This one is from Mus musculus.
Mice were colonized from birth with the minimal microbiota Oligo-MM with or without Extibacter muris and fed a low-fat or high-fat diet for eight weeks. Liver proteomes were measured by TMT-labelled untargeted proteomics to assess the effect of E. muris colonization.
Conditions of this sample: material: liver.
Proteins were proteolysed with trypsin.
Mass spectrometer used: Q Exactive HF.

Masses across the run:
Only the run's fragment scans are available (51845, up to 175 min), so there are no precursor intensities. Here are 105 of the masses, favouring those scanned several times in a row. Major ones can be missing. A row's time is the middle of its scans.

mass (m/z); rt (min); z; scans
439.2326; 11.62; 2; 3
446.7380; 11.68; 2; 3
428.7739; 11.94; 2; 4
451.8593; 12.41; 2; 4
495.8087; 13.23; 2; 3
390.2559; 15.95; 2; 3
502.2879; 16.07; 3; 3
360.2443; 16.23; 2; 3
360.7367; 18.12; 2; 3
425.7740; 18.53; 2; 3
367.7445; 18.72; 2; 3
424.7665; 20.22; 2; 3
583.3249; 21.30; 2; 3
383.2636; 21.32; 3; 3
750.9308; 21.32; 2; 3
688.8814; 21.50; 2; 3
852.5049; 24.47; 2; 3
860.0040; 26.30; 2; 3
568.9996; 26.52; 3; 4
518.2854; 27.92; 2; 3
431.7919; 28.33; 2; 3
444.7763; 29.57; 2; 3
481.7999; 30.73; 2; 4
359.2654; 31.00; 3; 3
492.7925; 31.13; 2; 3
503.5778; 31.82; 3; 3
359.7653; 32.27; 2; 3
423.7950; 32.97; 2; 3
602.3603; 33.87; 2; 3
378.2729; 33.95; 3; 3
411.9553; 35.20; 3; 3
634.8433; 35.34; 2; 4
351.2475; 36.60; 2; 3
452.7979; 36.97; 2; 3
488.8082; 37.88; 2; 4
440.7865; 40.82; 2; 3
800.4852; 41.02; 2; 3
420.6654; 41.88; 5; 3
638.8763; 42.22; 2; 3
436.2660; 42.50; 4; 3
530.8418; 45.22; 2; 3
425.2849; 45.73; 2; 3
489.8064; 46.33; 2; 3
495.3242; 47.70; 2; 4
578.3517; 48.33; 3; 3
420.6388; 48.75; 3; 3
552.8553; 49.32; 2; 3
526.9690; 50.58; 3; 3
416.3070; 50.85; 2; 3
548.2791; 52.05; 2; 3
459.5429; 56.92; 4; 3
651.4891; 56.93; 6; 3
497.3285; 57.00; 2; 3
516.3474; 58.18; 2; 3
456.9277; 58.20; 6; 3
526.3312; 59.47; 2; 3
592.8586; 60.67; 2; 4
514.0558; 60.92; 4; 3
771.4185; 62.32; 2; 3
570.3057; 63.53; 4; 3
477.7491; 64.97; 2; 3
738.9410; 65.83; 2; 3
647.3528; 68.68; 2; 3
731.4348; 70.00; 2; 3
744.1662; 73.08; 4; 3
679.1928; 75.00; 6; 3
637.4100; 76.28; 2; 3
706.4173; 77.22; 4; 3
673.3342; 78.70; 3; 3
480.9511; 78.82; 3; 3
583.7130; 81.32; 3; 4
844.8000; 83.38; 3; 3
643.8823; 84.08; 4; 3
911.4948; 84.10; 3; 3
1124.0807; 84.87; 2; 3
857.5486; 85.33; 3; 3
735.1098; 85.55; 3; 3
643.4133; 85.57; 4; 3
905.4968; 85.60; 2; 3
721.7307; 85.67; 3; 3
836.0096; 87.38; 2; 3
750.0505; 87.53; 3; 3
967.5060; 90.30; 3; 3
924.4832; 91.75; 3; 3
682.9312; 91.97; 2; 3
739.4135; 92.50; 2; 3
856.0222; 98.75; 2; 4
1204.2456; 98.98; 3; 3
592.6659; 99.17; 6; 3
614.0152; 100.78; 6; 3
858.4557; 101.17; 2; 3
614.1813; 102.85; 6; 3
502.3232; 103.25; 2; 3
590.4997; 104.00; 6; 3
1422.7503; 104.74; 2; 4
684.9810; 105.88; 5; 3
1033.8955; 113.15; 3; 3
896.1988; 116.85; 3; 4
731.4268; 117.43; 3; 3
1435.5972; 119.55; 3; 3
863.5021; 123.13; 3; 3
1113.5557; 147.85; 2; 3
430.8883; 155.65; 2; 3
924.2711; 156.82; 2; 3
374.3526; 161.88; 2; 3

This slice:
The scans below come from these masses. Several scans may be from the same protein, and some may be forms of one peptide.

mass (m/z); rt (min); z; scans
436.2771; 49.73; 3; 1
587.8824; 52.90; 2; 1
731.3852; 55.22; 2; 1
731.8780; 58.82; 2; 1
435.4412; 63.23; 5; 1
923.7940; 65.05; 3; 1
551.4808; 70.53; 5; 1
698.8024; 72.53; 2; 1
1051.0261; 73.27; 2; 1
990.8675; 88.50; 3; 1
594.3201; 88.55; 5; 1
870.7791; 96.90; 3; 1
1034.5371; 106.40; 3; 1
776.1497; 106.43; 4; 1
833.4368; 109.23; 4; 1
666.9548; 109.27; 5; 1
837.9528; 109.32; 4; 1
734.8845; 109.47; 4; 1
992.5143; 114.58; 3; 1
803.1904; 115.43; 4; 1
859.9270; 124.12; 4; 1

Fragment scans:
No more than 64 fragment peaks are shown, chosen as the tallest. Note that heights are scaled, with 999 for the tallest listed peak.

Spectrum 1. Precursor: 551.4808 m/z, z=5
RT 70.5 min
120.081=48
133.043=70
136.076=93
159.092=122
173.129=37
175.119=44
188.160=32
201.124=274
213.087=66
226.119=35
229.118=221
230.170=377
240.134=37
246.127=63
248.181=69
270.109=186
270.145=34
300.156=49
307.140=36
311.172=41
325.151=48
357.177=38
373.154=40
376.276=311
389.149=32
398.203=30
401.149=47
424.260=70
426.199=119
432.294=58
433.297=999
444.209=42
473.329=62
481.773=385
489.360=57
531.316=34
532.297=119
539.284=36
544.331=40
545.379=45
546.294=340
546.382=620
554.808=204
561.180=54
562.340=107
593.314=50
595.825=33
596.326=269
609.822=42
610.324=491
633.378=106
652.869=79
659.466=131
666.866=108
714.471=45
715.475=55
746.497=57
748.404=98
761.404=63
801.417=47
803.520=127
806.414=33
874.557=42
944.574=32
Assignments: y1 at 376.276, y2 at 433.297, y3 at 562.340, y4 at 633.378, y5 at 748.404, b3++ at 424.260, b4++ at 481.773, b5++ at 546.294, b6++ at 610.324, b7++ at 666.866, b10++ at 801.417, y3-H2O at 544.331, internal PDG at 270.109, internal IDA at 300.156, internal C(+57.02)ID at 389.149, internal PDGM at 401.149, internal PDGMC(+57.02) at 561.180, imm(C(cam)) at 133.043, intact tag at 230.170
Best candidate: (+229.16)-MEK(+229.16)DEQIPDGMC(+57.02)IDAEGK(+229.16)
ID confidence: 0.99
Next best: -
Source protein: Regucalcin (Rgn, Q64374)

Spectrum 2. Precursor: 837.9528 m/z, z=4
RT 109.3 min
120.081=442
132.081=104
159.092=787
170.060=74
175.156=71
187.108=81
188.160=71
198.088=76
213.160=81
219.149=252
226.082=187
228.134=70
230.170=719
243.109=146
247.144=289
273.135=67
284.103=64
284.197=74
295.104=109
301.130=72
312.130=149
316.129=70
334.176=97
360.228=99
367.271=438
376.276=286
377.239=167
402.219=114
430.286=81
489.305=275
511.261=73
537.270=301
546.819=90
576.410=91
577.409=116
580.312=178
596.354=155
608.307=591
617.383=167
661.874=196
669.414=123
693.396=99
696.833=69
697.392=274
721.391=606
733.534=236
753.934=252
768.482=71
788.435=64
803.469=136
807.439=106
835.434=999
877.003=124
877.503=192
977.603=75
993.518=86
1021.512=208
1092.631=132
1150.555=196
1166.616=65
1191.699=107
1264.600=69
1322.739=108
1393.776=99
Assignments: y1 at 376.276, y2 at 733.534, y2++ at 367.271, y4 at 977.603, y4++ at 489.305, y5 at 1092.631, y5++ at 546.819, y6 at 1191.699, y6++ at 596.354, y7 at 1322.739, y7++ at 661.874, y8 at 1393.776, y8++ at 697.392, y9++ at 753.934, y10++ at 803.469, y11++ at 877.003, b1 at 377.239, b2 at 537.270, b3 at 608.307, b4 at 721.391, b5 at 835.434, a3 at 580.312, a4 at 693.396, a5 at 807.439, internal SV at 187.108, internal VL at 213.160, internal VF-CO at 219.149, internal LN at 228.134, internal NQ at 243.109, internal VF at 247.144, internal VLA at 284.197, internal SVF at 334.176, internal FVL at 360.228, imm(F) at 120.081, imm(W) at 159.092, intact tag at 230.170, y11++ iso1 at 877.503
Best candidate: (+229.16)-FC(+57.02)ALNW(+15.99)ENQSVFVLAMVDEDK(+229.16)K(+229.16) picked at isotope +2
ID confidence: 0.70
Next best: (+229.16)-FC(+57.02)ALNWENQSVFVLAM(+15.99)VDEDK(+229.16)K(+229.16) picked at isotope +2 (0.15)
These differ only in where the modification sits.
Source protein: Regucalcin (Rgn, Q64374)

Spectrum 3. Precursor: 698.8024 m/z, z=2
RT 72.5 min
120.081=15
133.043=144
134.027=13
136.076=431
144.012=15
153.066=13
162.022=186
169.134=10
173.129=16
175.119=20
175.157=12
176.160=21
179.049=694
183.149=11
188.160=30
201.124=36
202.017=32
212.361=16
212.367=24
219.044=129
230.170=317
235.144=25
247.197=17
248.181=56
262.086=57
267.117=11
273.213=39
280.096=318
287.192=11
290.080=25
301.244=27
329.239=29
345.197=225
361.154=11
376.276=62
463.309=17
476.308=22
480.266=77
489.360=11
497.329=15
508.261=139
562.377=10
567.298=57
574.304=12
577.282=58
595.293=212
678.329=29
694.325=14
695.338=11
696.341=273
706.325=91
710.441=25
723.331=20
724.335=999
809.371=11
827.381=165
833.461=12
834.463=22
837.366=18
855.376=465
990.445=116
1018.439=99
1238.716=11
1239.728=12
Assignments: y1 at 179.049, y2 at 280.096, b1 at 345.197, b2 at 508.261, b3 at 595.293, b4 at 724.335, b5 at 855.376, b6 at 1018.439, y2-H2O at 262.086, y3-H2O at 361.154, b3-H2O at 577.282, b4-H2O at 706.325, b5-H2O at 837.366, a2 at 480.266, a3 at 567.298, a4 at 696.341, a5 at 827.381, a6 at 990.445, internal VT-CO at 173.129, internal VT at 201.124, imm(C(cam)) at 133.043, imm(Y) at 136.076, intact tag at 230.170
Best candidate: (+229.16)-DYSEMYVTC(+57.02)
ID confidence: 0.99
Next best: -
Source protein: Regucalcin (Rgn, Q64374)

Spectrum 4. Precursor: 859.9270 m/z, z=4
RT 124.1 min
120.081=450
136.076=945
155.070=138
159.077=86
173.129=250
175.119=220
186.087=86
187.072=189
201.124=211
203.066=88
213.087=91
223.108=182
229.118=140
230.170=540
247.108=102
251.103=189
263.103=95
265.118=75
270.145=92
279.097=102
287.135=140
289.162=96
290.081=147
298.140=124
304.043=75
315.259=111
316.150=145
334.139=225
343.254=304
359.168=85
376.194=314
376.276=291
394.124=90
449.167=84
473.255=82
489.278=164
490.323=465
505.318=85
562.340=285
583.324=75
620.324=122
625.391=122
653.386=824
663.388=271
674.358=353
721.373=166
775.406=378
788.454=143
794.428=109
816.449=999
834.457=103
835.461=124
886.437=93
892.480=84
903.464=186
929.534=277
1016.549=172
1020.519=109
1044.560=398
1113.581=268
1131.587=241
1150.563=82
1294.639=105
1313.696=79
Assignments: y1 at 175.119, y2 at 289.162, y3 at 376.194, y4 at 489.278, y6 at 674.358, y7 at 775.406, y8 at 903.464, y9 at 1016.549, y11 at 1294.639, b1 at 343.254, b2 at 490.323, b3 at 653.386, b4 at 816.449, b5 at 929.534, b6 at 1044.560, b7 at 1131.587, y3-NH3 at 359.168, y8-NH3 at 886.437, b7-H2O at 1113.581, b9-H2O at 1313.696, a1 at 315.259, a3 at 625.391, a4 at 788.454, internal TG at 159.077, internal SL-CO at 173.129, internal GQ at 186.087, internal DA at 187.072, internal SL at 201.124, internal DS at 203.066, internal SY-CO at 223.108, internal ID at 229.118, internal YT-H2O at 247.108, internal SY at 251.103, internal FD at 263.103, internal YT at 265.118, internal DY at 279.097, internal QTG at 287.135, internal IDS-H2O at 298.140, internal IDS at 316.150, internal DAF at 334.139, internal DYD at 394.124, internal DAFD at 449.167, imm(F) at 120.081, imm(Y) at 136.076, intact tag at 230.170
Best candidate: (+229.16)-IFYYIDSLSYTVDAFDYDLQTGQISNR
ID confidence: 0.99
Next best: -
Source protein: Regucalcin (Rgn, Q64374)
Probable second peptide in the scan: (+229.16)-NEFTLGEEC(+57.02)ELETMTGEK(+229.16)/3 at m/z 859.08, with y1 at 376.276, b2 at 473.255, y2 at 505.318, y3 at 562.340, b3 at 620.324, y4 at 663.388, b4 at 721.373, y5 at 794.428, b5 at 834.457, b7 at 1020.519

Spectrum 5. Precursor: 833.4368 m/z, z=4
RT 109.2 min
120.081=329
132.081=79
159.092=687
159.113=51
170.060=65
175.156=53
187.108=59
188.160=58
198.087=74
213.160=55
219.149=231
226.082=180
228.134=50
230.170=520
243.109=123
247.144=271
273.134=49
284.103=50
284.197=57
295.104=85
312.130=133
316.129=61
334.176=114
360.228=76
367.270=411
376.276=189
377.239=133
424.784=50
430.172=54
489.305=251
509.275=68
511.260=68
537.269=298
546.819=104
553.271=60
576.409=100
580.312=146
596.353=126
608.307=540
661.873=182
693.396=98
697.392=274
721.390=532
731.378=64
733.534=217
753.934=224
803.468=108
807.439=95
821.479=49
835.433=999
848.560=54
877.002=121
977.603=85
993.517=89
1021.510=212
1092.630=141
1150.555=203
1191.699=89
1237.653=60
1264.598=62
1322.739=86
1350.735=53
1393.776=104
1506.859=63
Assignments: y1 at 376.276, y2 at 733.534, y2++ at 367.270, y3 at 848.560, y3++ at 424.784, y4 at 977.603, y4++ at 489.305, y5 at 1092.630, y5++ at 546.819, y6 at 1191.699, y6++ at 596.353, y7 at 1322.739, y7++ at 661.873, y8 at 1393.776, y8++ at 697.392, y9 at 1506.859, y9++ at 753.934, y10++ at 803.468, y11++ at 877.002, b1 at 377.239, b2 at 537.269, b3 at 608.307, b4 at 721.390, b5 at 835.433, b6 at 1021.510, b7 at 1150.555, b8 at 1264.598, a2 at 509.275, a3 at 580.312, a4 at 693.396, a5 at 807.439, a6 at 993.517, internal SV-CO at 159.113, internal SV at 187.108, internal VL at 213.160, internal VF-CO at 219.149, internal LN at 228.134, internal NQ at 243.109, internal VF at 247.144, internal VLA at 284.197, internal WE at 316.129, internal SVF at 334.176, internal FVL at 360.228, internal NWE at 430.172, imm(F) at 120.081, imm(W) at 159.092, intact tag at 230.170
Best candidate: (+229.16)-FC(+57.02)ALNWENQSVFVLAMVDEDK(+229.16)K(+229.16)
ID confidence: 0.90
Next best: -
Source protein: Regucalcin (Rgn, Q64374)

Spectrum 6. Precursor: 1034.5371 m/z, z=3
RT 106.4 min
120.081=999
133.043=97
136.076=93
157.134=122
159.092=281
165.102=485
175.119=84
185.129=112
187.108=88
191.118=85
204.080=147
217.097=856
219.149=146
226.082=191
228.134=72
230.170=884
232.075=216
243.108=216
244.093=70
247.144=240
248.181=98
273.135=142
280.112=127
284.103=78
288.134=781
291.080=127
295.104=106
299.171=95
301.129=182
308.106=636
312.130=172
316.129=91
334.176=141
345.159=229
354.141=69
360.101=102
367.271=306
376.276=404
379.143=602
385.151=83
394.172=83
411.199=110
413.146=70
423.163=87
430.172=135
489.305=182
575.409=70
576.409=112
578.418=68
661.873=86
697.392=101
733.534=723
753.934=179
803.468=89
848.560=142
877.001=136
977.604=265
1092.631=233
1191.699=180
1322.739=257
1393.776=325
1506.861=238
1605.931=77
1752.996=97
Relative to scan 5, the neutral mass is about 229.13 Da lighter. Shared peaks include that scan's y7, y7++, y8, y8++, y9, y9++, y10++ and y11++.
Assignments: y1 at 376.276, y2 at 733.534, y2++ at 367.271, y3 at 848.560, y4 at 977.604, y4++ at 489.305, y5 at 1092.631, y6 at 1191.699, y7 at 1322.739, y7++ at 661.873, y8 at 1393.776, y8++ at 697.392, y9 at 1506.861, y9++ at 753.934, y10 at 1605.931, y10++ at 803.468, y11 at 1752.996, y11++ at 877.001, b2 at 308.106, b3 at 379.143, a2 at 280.112, internal AL-CO at 157.134, internal AL at 185.129, internal SV at 187.108, internal C(+57.02)A-CO at 204.080, internal VF-CO at 219.149, internal EN-H2O at 226.082, internal LN at 228.134, internal C(+57.02)A at 232.075, internal NQ at 243.108, internal EN at 244.093, internal VF at 247.144, internal NW-CO at 273.135, internal WE-CO at 288.134, internal ALN at 299.171, internal NW at 301.129, internal WE at 316.129, internal SVF at 334.176, internal C(+57.02)AL at 345.159, internal DED at 360.101, internal NWE at 430.172, imm(F) at 120.081, imm(C(cam)) at 133.043, imm(W) at 159.092, intact tag at 230.170
Best candidate: FC(+57.02)ALNWENQSVFVLAMVDEDK(+229.16)K(+229.16)
ID confidence: 0.99
Next best: -
Source protein: Regucalcin (Rgn, Q64374)

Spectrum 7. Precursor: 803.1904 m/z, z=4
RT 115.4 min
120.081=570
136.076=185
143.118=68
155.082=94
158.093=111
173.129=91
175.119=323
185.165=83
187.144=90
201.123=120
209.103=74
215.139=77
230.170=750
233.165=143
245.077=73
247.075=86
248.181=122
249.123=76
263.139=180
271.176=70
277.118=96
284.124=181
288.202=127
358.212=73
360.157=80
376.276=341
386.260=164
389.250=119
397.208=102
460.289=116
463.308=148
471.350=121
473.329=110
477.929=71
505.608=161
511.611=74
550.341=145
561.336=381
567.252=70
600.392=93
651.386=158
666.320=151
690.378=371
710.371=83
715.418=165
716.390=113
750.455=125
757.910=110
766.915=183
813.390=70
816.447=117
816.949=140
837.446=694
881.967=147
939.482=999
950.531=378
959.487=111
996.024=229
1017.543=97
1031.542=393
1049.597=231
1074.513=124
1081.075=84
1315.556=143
Assignments: y1 at 175.119, y2 at 288.202, y3 at 389.250, y4 at 460.289, y5 at 561.336, y6 at 690.378, y7 at 837.446, y8 at 950.531, y9 at 1049.597, b2 at 471.350, b3 at 600.392, b4 at 715.418, b4++ at 358.212, b6 at 959.487, b7 at 1074.513, b8++ at 716.390, b8+++ at 477.929, b9++ at 766.915, b9+++ at 511.611, b10++ at 816.447, b11++ at 881.967, b12++ at 939.482, b13++ at 996.024, b14++ at 1031.542, b15++ at 1081.075, y1-NH3 at 158.093, y2-NH3 at 271.176, b9-H2O++ at 757.910, internal TV-CO at 173.129, internal TL-CO at 187.144, internal TV at 201.123, internal TL at 215.139, internal ED at 245.077, internal MD at 247.075, internal FE-CO at 249.123, internal FE at 277.118, internal MDL at 360.157, imm(F) at 120.081, intact tag at 230.170, b10++ iso1 at 816.949
Best candidate: IK(+229.16)EDEDDK(+229.16)TVMDLAVVLFETATLR
ID confidence: 0.99
Next best: -
Source protein: Endoplasmin (Hsp90b1, P08113)

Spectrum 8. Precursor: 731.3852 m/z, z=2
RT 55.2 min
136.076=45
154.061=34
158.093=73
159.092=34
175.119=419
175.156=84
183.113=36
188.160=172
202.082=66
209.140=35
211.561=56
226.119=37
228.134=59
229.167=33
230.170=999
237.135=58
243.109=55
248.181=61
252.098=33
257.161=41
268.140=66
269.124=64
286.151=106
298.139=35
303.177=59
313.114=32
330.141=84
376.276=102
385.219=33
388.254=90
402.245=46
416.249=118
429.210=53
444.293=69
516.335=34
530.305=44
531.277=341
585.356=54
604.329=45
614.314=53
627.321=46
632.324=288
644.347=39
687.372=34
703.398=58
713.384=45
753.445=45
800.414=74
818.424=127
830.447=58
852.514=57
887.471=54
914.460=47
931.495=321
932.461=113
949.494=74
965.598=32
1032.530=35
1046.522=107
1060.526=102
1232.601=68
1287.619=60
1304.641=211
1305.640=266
Assignments: y1 at 175.119, y2 at 303.177, y3 at 402.245, y4 at 530.305, y5 at 644.347, y7 at 830.447, y8 at 931.495, y9 at 1046.522, b1 at 416.249, b2 at 531.277, b3 at 632.324, b5 at 818.424, b6 at 932.461, b7 at 1060.526, y1-NH3 at 158.093, y2-NH3 at 286.151, y3-NH3 at 385.219, y5-NH3 at 627.321, b3-H2O at 614.314, b4-H2O at 713.384, b5-H2O at 800.414, b6-H2O at 914.460, a1 at 388.254, a3 at 604.329, a7 at 1032.530, internal SN at 202.082, internal QV at 228.134, internal NQ at 243.109, internal SNQ at 330.141, internal VSNQ at 429.210, imm(W) at 159.092, intact tag at 230.170
Best candidate: (+229.16)-WDTVSNQVQR
ID confidence: 0.99
Next best: -
Source protein: Regucalcin (Rgn, Q64374)

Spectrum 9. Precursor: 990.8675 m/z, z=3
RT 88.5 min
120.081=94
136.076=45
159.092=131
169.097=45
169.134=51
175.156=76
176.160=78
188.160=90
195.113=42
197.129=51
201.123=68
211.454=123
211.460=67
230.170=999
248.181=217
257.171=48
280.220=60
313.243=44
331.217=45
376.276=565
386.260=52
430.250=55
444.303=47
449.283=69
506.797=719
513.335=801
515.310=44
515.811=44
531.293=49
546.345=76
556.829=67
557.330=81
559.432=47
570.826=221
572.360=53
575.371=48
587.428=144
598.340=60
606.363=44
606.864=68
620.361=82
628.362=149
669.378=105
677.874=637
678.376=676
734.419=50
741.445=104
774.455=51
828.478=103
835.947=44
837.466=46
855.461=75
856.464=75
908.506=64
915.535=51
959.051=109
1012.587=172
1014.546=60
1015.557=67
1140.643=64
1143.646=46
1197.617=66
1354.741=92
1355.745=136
Assignments: y1 at 376.276, y2 at 513.335, y2++ at 257.171, y3 at 628.362, y4 at 741.445, y5 at 828.478, b1 at 587.428, b3++ at 449.283, b4 at 1012.587, b4++ at 506.797, b5 at 1140.643, b5++ at 570.826, b6++ at 620.361, b7 at 1354.741, b7++ at 677.874, b8++ at 734.419, a1 at 559.432, internal IS at 201.123, imm(F) at 120.081, imm(Y) at 136.076, imm(W) at 159.092, intact tag at 230.170, b7++ iso1 at 678.376, b7 iso1 at 1355.745
Best candidate: (+229.16)-K(+229.16)YFDQVDISNGLDWSLDHK(+229.16) picked at isotope +3
ID confidence: 0.85
Next best: (+229.16)-K(+229.16)YFDQVDISN(+0.98)GLDWSLDHK(+229.16) picked at isotope +2 (0.15)
A deamidated peptide is hard to tell from a heavier isotope of the unmodified one.
Source protein: Regucalcin (Rgn, Q64374)

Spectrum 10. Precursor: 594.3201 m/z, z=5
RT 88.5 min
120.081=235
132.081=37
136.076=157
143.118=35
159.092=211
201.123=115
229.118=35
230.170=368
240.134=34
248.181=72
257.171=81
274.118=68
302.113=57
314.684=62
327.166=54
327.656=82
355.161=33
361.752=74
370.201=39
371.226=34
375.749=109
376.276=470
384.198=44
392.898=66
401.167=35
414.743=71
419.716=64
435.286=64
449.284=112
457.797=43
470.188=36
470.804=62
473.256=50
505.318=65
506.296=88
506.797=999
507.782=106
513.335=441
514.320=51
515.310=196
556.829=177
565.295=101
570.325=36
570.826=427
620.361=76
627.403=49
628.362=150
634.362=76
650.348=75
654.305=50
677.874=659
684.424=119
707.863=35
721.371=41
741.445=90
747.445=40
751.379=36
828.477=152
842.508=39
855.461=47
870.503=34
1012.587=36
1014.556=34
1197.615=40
Assignments: y1 at 376.276, y2 at 513.335, y2++ at 257.171, y3 at 628.362, y3++ at 314.684, y4 at 741.445, y4++ at 371.226, y5 at 828.477, y5++ at 414.743, y6 at 1014.556, y6++ at 507.782, y7++ at 565.295, y9++ at 650.348, b2++ at 375.749, b3++ at 449.284, b4 at 1012.587, b4++ at 506.797, b5++ at 570.826, b6++ at 620.361, b7++ at 677.874, internal IS at 201.123, internal DI at 229.118, internal WS at 274.118, internal DW at 302.113, imm(F) at 120.081, imm(Y) at 136.076, imm(W) at 159.092, intact tag at 230.170
Best candidate: (+229.16)-K(+229.16)YFDQVDISNGLDWSLDHK(+229.16)
ID confidence: 0.99
Next best: -
Source protein: Regucalcin (Rgn, Q64374)

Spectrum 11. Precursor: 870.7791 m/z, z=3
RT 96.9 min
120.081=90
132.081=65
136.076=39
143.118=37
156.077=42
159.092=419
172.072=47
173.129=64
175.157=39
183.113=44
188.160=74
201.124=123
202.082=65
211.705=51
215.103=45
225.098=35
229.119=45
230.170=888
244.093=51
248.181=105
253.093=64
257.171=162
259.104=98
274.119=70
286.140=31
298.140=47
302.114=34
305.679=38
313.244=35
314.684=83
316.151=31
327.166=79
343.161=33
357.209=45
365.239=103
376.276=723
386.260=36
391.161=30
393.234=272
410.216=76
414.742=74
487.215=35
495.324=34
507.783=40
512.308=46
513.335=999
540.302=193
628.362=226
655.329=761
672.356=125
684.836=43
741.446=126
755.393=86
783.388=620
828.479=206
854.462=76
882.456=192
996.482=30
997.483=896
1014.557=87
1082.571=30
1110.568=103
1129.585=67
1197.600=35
Relative to scan 10, this peptide measures about 357.25 Da lighter. The peaks in common include scan 10's y2++, y3, y3++, y4, y5, y5++, y6 and y6++. Shifted by that mass: scan 10's b4 to 655.329 (b3 here).
Assignments: y1 at 376.276, y2 at 513.335, y2++ at 257.171, y3 at 628.362, y3++ at 314.684, y4 at 741.446, y5 at 828.479, y5++ at 414.742, y6 at 1014.557, y6++ at 507.783, y7 at 1129.585, b1 at 393.234, b2 at 540.302, b3 at 655.329, b4 at 783.388, b5 at 882.456, b6 at 997.483, b7 at 1110.568, b8 at 1197.600, y2-H2O at 495.324, y3-H2O++ at 305.679, a1 at 365.239, a2 at 512.308, a4 at 755.393, a5 at 854.462, a7 at 1082.571, internal NG at 172.072, internal IS-CO at 173.129, internal IS-H2O at 183.113, internal IS at 201.124, internal SN at 202.082, internal VD at 215.103, internal DH-CO at 225.098, internal DI at 229.119, internal DQ at 244.093, internal DH at 253.093, internal SNG at 259.104, internal WS at 274.119, internal GLD at 286.140, internal DIS-H2O at 298.140, internal DW at 302.114, internal DIS at 316.151, internal DQV at 343.161, internal FDQ at 391.161, imm(F) at 120.081, imm(Y) at 136.076, imm(W) at 159.092, intact tag at 230.170
Best candidate: (+229.16)-YFDQVDISNGLDWSLDHK(+229.16)
ID confidence: 0.99
Next best: -
Source protein: Regucalcin (Rgn, Q64374)

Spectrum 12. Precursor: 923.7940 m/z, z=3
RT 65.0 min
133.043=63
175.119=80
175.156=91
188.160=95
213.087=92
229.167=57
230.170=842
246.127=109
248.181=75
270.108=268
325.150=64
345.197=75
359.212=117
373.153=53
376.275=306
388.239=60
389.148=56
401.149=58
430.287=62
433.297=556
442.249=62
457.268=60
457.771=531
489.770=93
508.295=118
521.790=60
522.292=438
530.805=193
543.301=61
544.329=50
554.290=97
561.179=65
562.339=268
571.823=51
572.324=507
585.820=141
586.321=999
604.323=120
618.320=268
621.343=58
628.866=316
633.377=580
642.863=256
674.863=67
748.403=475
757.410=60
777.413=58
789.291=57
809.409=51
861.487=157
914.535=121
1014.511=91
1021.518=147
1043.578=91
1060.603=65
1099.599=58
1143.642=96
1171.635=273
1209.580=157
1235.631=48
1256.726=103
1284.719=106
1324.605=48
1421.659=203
Compared with scan 1, the neutral mass is about 15.99 Da heavier. Recurring here: scan 1's y1, y2, y3, y4 and y5. Moved by the same mass, divided by the ion's charge: scan 1's b4++ to 489.770, b5++ to 554.290, b6++ to 618.320, b7++ to 674.863, b10++ to 809.409.
Assignments: y1 at 376.275, y2 at 433.297, y3 at 562.339, y4 at 633.377, y5 at 748.403, y6 at 861.487, y7 at 1021.518, y9 at 1209.580, y10 at 1324.605, y11 at 1421.659, b4++ at 489.770, b5++ at 554.290, b6 at 1235.631, b6++ at 618.320, b7++ at 674.863, b10++ at 809.409, y3-H2O at 544.329, b2-CH4SO at 442.249, b4-CH4SO at 914.535, b5-CH4SO at 1043.578, b6-CH4SO at 1171.635, b7-CH4SO at 1284.719, internal PDG at 270.108, internal C(+57.02)ID at 389.148, internal PDGM at 401.149, internal PDGMC(+57.02) at 561.179, imm(C(cam)) at 133.043, intact tag at 230.170
Best candidate: (+229.16)-M(+15.99)EK(+229.16)DEQIPDGMC(+57.02)IDAEGK(+229.16)
ID confidence: 0.99
Next best: -
Source protein: Regucalcin (Rgn, Q64374)

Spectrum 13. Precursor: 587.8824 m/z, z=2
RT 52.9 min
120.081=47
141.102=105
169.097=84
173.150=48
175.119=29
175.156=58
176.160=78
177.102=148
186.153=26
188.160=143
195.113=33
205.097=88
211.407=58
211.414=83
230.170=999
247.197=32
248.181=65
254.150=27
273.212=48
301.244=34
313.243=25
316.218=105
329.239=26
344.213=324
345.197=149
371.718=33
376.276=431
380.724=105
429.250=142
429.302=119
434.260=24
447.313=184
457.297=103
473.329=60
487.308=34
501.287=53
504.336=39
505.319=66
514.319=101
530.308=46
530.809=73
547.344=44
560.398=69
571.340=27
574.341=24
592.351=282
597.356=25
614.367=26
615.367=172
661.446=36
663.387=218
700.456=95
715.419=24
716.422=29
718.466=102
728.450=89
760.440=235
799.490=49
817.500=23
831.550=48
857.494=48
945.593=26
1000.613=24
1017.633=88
Assignments: y1 at 376.276, y2 at 447.313, y3 at 560.398, y4 at 661.446, y5 at 718.466, y6 at 831.550, b1 at 344.213, b2 at 457.297, b3 at 514.319, b4 at 615.367, b5 at 728.450, b6 at 799.490, y5-H2O at 700.456, b4-H2O at 597.356, a1 at 316.218, a2 at 429.302, intact tag at 230.170
Best candidate: (+229.16)-NLGTIAK(+229.16)
ID confidence: 0.99
Next best: -
Source protein: Endoplasmin (Hsp90b1, P08113) (or a close relative)

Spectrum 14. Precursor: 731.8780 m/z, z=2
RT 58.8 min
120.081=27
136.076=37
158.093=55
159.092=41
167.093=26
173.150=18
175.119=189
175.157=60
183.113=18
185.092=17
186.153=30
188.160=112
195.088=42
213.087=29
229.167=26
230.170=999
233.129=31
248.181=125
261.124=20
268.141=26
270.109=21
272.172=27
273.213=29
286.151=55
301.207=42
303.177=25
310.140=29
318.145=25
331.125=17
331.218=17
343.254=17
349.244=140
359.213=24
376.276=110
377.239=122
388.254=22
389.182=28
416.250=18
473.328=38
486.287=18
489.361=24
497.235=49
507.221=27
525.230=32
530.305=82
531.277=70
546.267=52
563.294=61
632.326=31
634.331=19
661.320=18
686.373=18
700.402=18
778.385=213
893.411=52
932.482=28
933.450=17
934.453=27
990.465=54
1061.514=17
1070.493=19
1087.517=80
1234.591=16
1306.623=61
Relative to scan 8, this peptide measures about 0.99 Da heavier. The peaks in common include that scan's b1, b2, b3, y1, y2 and y4. Moved by the same mass: that scan's b6 to 933.450, b7 to 1061.514, y8 to 932.482.
Assignments: y1 at 175.119, y2 at 303.177, y4 at 530.305, y8 at 932.482, b1 at 416.250, b2 at 531.277, b3 at 632.326, b6 at 933.450, b7 at 1061.514, y1-NH3 at 158.093, y2-NH3 at 286.151, a1 at 388.254, imm(W) at 159.092, intact tag at 230.170
Best candidate: (+229.16)-WDTVSN(+0.98)QVQR
ID confidence: 0.95
Next best: -
Source protein: Regucalcin (Rgn, Q64374)

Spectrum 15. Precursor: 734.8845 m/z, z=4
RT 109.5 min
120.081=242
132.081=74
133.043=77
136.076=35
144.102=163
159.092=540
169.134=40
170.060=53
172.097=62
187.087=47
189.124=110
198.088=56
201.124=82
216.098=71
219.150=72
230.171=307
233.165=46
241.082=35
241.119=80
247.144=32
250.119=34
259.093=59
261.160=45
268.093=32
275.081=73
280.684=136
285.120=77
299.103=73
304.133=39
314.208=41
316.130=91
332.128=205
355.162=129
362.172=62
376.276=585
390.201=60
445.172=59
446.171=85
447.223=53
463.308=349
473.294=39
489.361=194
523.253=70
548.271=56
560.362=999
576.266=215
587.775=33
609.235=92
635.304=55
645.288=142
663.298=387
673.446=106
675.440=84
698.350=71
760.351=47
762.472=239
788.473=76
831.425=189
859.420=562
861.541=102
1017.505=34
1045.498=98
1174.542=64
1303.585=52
Assignments: y1 at 376.276, y2 at 463.308, y3 at 560.362, y3++ at 280.684, y4 at 673.446, y5 at 788.473, b1 at 390.201, b2 at 447.223, b3 at 576.266, b4 at 663.298, b5 at 760.351, b6 at 859.420, b7 at 1045.498, b8 at 1174.542, b9 at 1303.585, b4-H2O at 645.288, a3 at 548.271, a4 at 635.304, a6 at 831.425, a7 at 1017.505, internal SQ-H2O at 198.088, internal SL at 201.124, internal SQ at 216.098, internal FV-CO at 219.150, internal LF-CO at 233.165, internal EE-H2O at 241.082, internal FV at 247.144, internal EE at 259.093, internal LF at 261.160, internal SLL at 314.208, internal WE at 316.130, internal FVD at 362.172, internal WEE at 445.172, imm(F) at 120.081, imm(C(cam)) at 133.043, imm(W) at 159.092, intact tag at 230.171
Best candidate: (+229.16)-C(+57.02)GESPVWEEASQSLLFVDIPSK(+229.16)
ID confidence: 0.99
Next best: -
Source protein: Regucalcin (Rgn, Q64374)

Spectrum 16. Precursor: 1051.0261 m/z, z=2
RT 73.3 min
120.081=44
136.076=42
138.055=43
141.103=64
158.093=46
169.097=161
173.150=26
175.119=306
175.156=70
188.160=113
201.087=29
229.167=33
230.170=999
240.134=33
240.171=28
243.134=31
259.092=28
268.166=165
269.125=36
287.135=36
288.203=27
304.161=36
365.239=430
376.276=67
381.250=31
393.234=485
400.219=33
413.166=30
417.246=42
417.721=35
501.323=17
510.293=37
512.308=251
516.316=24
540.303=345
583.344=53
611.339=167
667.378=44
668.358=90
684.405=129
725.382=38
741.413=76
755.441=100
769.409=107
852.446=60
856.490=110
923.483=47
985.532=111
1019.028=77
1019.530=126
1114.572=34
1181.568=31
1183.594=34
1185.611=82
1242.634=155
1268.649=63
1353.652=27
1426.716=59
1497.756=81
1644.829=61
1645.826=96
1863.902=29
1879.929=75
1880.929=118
Assignments: y1 at 175.119, y2 at 304.161, y3 at 417.246, y4 at 516.316, y6 at 684.405, y7 at 755.441, y8 at 856.490, y9 at 985.532, y10 at 1114.572, y11 at 1185.611, b1 at 393.234, b2 at 540.303, b3 at 611.339, b4 at 668.358, b5 at 769.409, y1-NH3 at 158.093, y2-NH3 at 287.135, y3-NH3 at 400.219, y6-NH3 at 667.378, y12-CH4SO at 1268.649, y14-CH4SO at 1426.716, y15-CH4SO at 1497.756, y16-CH4SO at 1644.829, b6-CH4SO at 852.446, b7-CH4SO at 923.483, b9-CH4SO at 1181.568, b11-CH4SO at 1353.652, a1 at 365.239, a2 at 512.308, a3 at 583.344, a5 at 741.413, precursor-CH4SO++ at 1019.028, internal AP-CO at 141.103, internal AP at 169.097, internal AE at 201.087, internal APA at 240.134, internal LE at 243.134, internal EE at 259.092, internal PAV at 268.166, internal PAVL at 381.250, internal PAVLE at 510.293, imm(F) at 120.081, imm(Y) at 136.076, intact tag at 230.170, precursor-CH4SO++ iso1 at 1019.530, y16-CH4SO iso1 at 1645.826
Best candidate: (+229.16)-YFAGTM(+15.99)AEETAPAVLER
ID confidence: 0.99
Next best: -
Source protein: Regucalcin (Rgn, Q64374)

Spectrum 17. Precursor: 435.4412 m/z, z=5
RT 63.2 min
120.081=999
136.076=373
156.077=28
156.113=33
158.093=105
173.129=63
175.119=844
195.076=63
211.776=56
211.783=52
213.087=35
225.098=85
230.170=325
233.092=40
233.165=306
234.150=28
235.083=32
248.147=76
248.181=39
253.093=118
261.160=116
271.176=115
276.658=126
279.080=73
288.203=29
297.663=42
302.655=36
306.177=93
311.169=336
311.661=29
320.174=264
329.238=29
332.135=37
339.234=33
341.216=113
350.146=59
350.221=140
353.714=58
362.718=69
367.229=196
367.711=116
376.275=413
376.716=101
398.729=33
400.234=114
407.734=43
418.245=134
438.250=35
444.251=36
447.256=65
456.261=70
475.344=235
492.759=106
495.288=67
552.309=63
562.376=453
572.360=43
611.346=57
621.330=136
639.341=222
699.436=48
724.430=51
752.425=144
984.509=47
Assignments: y1 at 376.275, y2 at 475.344, y3 at 562.376, y4 at 699.436, y4++ at 350.221, y5++ at 407.734, y6++ at 456.261, b1 at 367.229, b2 at 495.288, b2++ at 248.147, b3 at 552.309, b3++ at 276.658, b4 at 639.341, b4++ at 320.174, b5 at 752.425, b5++ at 376.716, y4-H2O++ at 341.216, y5-H2O++ at 398.729, y6-H2O++ at 447.256, b4-H2O at 621.330, b4-H2O++ at 311.169, b4-NH3++ at 311.661, b5-H2O++ at 367.711, b7-H2O at 984.509, b7-H2O++ at 492.759, a1 at 339.234, a4 at 611.346, a5 at 724.430, internal PD at 213.087, internal HS at 225.098, internal LF-CO at 233.165, internal DH at 253.093, internal LF at 261.160, internal PDH at 350.146, imm(F) at 120.081, imm(Y) at 136.076, intact tag at 230.170
Best candidate: (+229.16)-HQGSLYSLFPDHSVK(+229.16)
ID confidence: 0.99
Next best: -
Source protein: Regucalcin (Rgn, Q64374)

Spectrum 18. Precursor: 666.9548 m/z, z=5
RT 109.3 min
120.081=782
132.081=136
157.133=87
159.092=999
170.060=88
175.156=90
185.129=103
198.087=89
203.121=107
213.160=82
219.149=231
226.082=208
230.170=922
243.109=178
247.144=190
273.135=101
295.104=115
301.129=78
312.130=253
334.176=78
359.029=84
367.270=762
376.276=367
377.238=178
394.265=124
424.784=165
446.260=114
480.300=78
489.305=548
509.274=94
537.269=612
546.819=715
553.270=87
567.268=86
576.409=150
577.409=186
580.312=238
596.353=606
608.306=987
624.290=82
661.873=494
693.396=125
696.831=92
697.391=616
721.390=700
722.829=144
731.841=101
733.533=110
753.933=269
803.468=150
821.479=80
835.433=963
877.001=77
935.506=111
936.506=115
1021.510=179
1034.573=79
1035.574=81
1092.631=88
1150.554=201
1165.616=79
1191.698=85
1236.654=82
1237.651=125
Same neutral mass as scan 5, at another charge and at about the same time. Shared peaks include scan 5's y5++, y6, y6++, y7++, y8++, y9++, y10++ and y11++.
Assignments: y1 at 376.276, y2 at 733.533, y2++ at 367.270, y3++ at 424.784, y4++ at 489.305, y5 at 1092.631, y5++ at 546.819, y6 at 1191.698, y6++ at 596.353, y7++ at 661.873, y8++ at 697.391, y9++ at 753.933, y10++ at 803.468, y11++ at 877.001, b1 at 377.238, b2 at 537.269, b3 at 608.306, b4 at 721.390, b5 at 835.433, b6 at 1021.510, b7 at 1150.554, y4-H2O++ at 480.300, a2 at 509.274, a3 at 580.312, a4 at 693.396, internal AL-CO at 157.133, internal AL at 185.129, internal VL at 213.160, internal VF-CO at 219.149, internal NQ at 243.109, internal VF at 247.144, internal NW-CO at 273.135, internal NW at 301.129, internal SVF at 334.176, imm(F) at 120.081, imm(W) at 159.092, intact tag at 230.170
Best candidate: (+229.16)-FC(+57.02)ALNWENQSVFVLAMVDEDK(+229.16)K(+229.16)
ID confidence: 0.99
Next best: -
Source protein: Regucalcin (Rgn, Q64374)

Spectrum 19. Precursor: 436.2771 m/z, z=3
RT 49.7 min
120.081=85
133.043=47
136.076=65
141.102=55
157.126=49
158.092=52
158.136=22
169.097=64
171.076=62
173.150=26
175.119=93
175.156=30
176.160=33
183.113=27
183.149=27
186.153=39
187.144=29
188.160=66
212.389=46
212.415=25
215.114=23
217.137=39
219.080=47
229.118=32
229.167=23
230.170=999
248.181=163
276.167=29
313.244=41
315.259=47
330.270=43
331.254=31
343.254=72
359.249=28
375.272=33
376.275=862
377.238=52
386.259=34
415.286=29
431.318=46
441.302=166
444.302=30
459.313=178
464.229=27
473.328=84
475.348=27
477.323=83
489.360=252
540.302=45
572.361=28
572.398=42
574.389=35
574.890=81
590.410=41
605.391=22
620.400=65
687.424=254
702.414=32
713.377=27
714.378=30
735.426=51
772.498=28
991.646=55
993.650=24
Assignments: y1 at 376.275, y2 at 489.360, y3 at 620.400, y4 at 735.426, b2 at 459.313, b3 at 572.398, b4 at 687.424, y1-NH3 at 359.249, b2-H2O at 441.302, a1 at 330.270, a2 at 431.318, intact tag at 230.170
Best candidate: K(+229.16)TLDMIK(+229.16)
ID confidence: 0.80
Next best: anything else (0.20)
Source protein: Endoplasmin (Hsp90b1, P08113), if the peptide is right

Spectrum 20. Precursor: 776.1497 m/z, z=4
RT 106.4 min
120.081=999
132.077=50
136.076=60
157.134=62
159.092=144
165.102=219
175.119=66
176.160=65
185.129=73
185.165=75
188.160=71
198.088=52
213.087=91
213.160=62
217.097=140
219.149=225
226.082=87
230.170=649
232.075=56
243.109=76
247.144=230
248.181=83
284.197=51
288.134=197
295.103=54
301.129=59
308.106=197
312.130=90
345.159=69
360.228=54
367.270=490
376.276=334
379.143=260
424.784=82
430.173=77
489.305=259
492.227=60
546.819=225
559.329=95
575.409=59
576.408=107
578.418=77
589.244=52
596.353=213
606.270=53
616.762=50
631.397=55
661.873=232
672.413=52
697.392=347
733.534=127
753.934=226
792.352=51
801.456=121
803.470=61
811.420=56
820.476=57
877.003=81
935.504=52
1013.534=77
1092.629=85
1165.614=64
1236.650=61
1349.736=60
Same neutral mass as scan 6, in a different charge state and at about the same time. The peaks in common include that scan's y2++, y4++, y5, y7++, y8++, y9++, y10++ and y11++.
Assignments: y1 at 376.276, y2 at 733.534, y2++ at 367.270, y3++ at 424.784, y4++ at 489.305, y5 at 1092.629, y5++ at 546.819, y6++ at 596.353, y7++ at 661.873, y8++ at 697.392, y9++ at 753.934, y10++ at 803.470, y11++ at 877.003, b2 at 308.106, b3 at 379.143, b4 at 492.227, b5 at 606.270, b6 at 792.352, b5-NH3 at 589.244, internal AL-CO at 157.134, internal AL at 185.129, internal VL-CO at 185.165, internal VL at 213.160, internal VF-CO at 219.149, internal C(+57.02)A at 232.075, internal NQ at 243.109, internal VF at 247.144, internal VLA at 284.197, internal NW at 301.129, internal C(+57.02)AL at 345.159, internal FVL at 360.228, internal NWE at 430.173, imm(F) at 120.081, imm(W) at 159.092, intact tag at 230.170
Best candidate: FC(+57.02)ALNWENQSVFVLAMVDEDK(+229.16)K(+229.16)
ID confidence: 0.99
Next best: -
Source protein: Regucalcin (Rgn, Q64374)

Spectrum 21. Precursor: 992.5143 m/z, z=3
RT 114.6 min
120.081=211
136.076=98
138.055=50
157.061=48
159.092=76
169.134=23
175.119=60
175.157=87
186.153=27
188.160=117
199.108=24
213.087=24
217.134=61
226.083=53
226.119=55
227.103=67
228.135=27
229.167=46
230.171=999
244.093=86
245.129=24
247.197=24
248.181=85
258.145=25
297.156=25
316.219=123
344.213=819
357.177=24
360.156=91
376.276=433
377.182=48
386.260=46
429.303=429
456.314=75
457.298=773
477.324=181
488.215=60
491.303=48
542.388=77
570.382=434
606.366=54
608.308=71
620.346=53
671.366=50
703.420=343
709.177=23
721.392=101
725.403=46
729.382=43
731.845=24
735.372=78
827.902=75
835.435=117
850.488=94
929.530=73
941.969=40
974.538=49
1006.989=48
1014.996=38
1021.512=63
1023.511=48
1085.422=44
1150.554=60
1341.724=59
Assignments: y1 at 376.276, y2 at 491.303, y3 at 620.346, y4 at 735.372, b3 at 608.308, b4 at 721.392, b5 at 835.435, b6 at 1021.512, b7 at 1150.554, imm(F) at 120.081, imm(W) at 159.092, intact tag at 230.171
Best candidate: (+229.16)-FC(+57.02)ALNWENQSVFVLAMVDEDK(+229.16) picked at isotope +2
ID confidence: 0.75
Next best: anything else (0.25)
Source protein: Regucalcin (Rgn, Q64374), if the peptide is right

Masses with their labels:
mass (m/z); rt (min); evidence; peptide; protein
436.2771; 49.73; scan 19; K(+229.16)TLDMIK(+229.16) (uncertain); Hsp90b1, if the peptide is right
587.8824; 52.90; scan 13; (+229.16)-NLGTIAK(+229.16); Hsp90b1 (or a close relative)
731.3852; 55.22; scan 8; (+229.16)-WDTVSNQVQR; Rgn
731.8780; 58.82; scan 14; (+229.16)-WDTVSN(+0.98)QVQR; Rgn
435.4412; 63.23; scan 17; (+229.16)-HQGSLYSLFPDHSVK(+229.16); Rgn
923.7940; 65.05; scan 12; (+229.16)-M(+15.99)EK(+229.16)DEQIPDGMC(+57.02)IDAEGK(+229.16); Rgn
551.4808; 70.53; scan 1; (+229.16)-MEK(+229.16)DEQIPDGMC(+57.02)IDAEGK(+229.16); Rgn
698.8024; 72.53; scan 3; (+229.16)-DYSEMYVTC(+57.02); Rgn
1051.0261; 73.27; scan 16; (+229.16)-YFAGTM(+15.99)AEETAPAVLER; Rgn
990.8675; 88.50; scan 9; (+229.16)-K(+229.16)YFDQVDISNGLDWSLDHK(+229.16) picked at isotope +3; Rgn
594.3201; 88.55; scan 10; (+229.16)-K(+229.16)YFDQVDISNGLDWSLDHK(+229.16); Rgn
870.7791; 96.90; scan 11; (+229.16)-YFDQVDISNGLDWSLDHK(+229.16); Rgn
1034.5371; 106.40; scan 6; FC(+57.02)ALNWENQSVFVLAMVDEDK(+229.16)K(+229.16); Rgn
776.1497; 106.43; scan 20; FC(+57.02)ALNWENQSVFVLAMVDEDK(+229.16)K(+229.16); Rgn
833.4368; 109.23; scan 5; (+229.16)-FC(+57.02)ALNWENQSVFVLAMVDEDK(+229.16)K(+229.16); Rgn
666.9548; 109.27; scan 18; (+229.16)-FC(+57.02)ALNWENQSVFVLAMVDEDK(+229.16)K(+229.16); Rgn
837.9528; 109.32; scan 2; (+229.16)-FC(+57.02)ALNW(+15.99)ENQSVFVLAMVDEDK(+229.16)K(+229.16) picked at isotope +2 (site uncertain); Rgn
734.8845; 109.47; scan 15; (+229.16)-C(+57.02)GESPVWEEASQSLLFVDIPSK(+229.16); Rgn
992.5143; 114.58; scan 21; (+229.16)-FC(+57.02)ALNWENQSVFVLAMVDEDK(+229.16) picked at isotope +2 (uncertain); Rgn, if the peptide is right
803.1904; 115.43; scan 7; IK(+229.16)EDEDDK(+229.16)TVMDLAVVLFETATLR; Hsp90b1
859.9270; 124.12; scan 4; (+229.16)-IFYYIDSLSYTVDAFDYDLQTGQISNR; Rgn

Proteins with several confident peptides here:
- Scans 1, 2, 3, 4, 5, 6, 8, 9, 10, 11, 12, 14, 15, 16, 17, 18 and 20: 10 peptides of Regucalcin (Rgn, Q64374). These scans cover residues 16-37, 42-51, 77-98, 113-190, 196-213 and 254-262 of its 299 residues. Scan 21 may belong here too.
- Scans 7 and 13: 2 peptides of Endoplasmin (Hsp90b1, P08113). These scans cover residues 162-168 and 701-724 of its 802 residues. 1 of the peptides could also come from a close relative. Scan 19 may belong here too.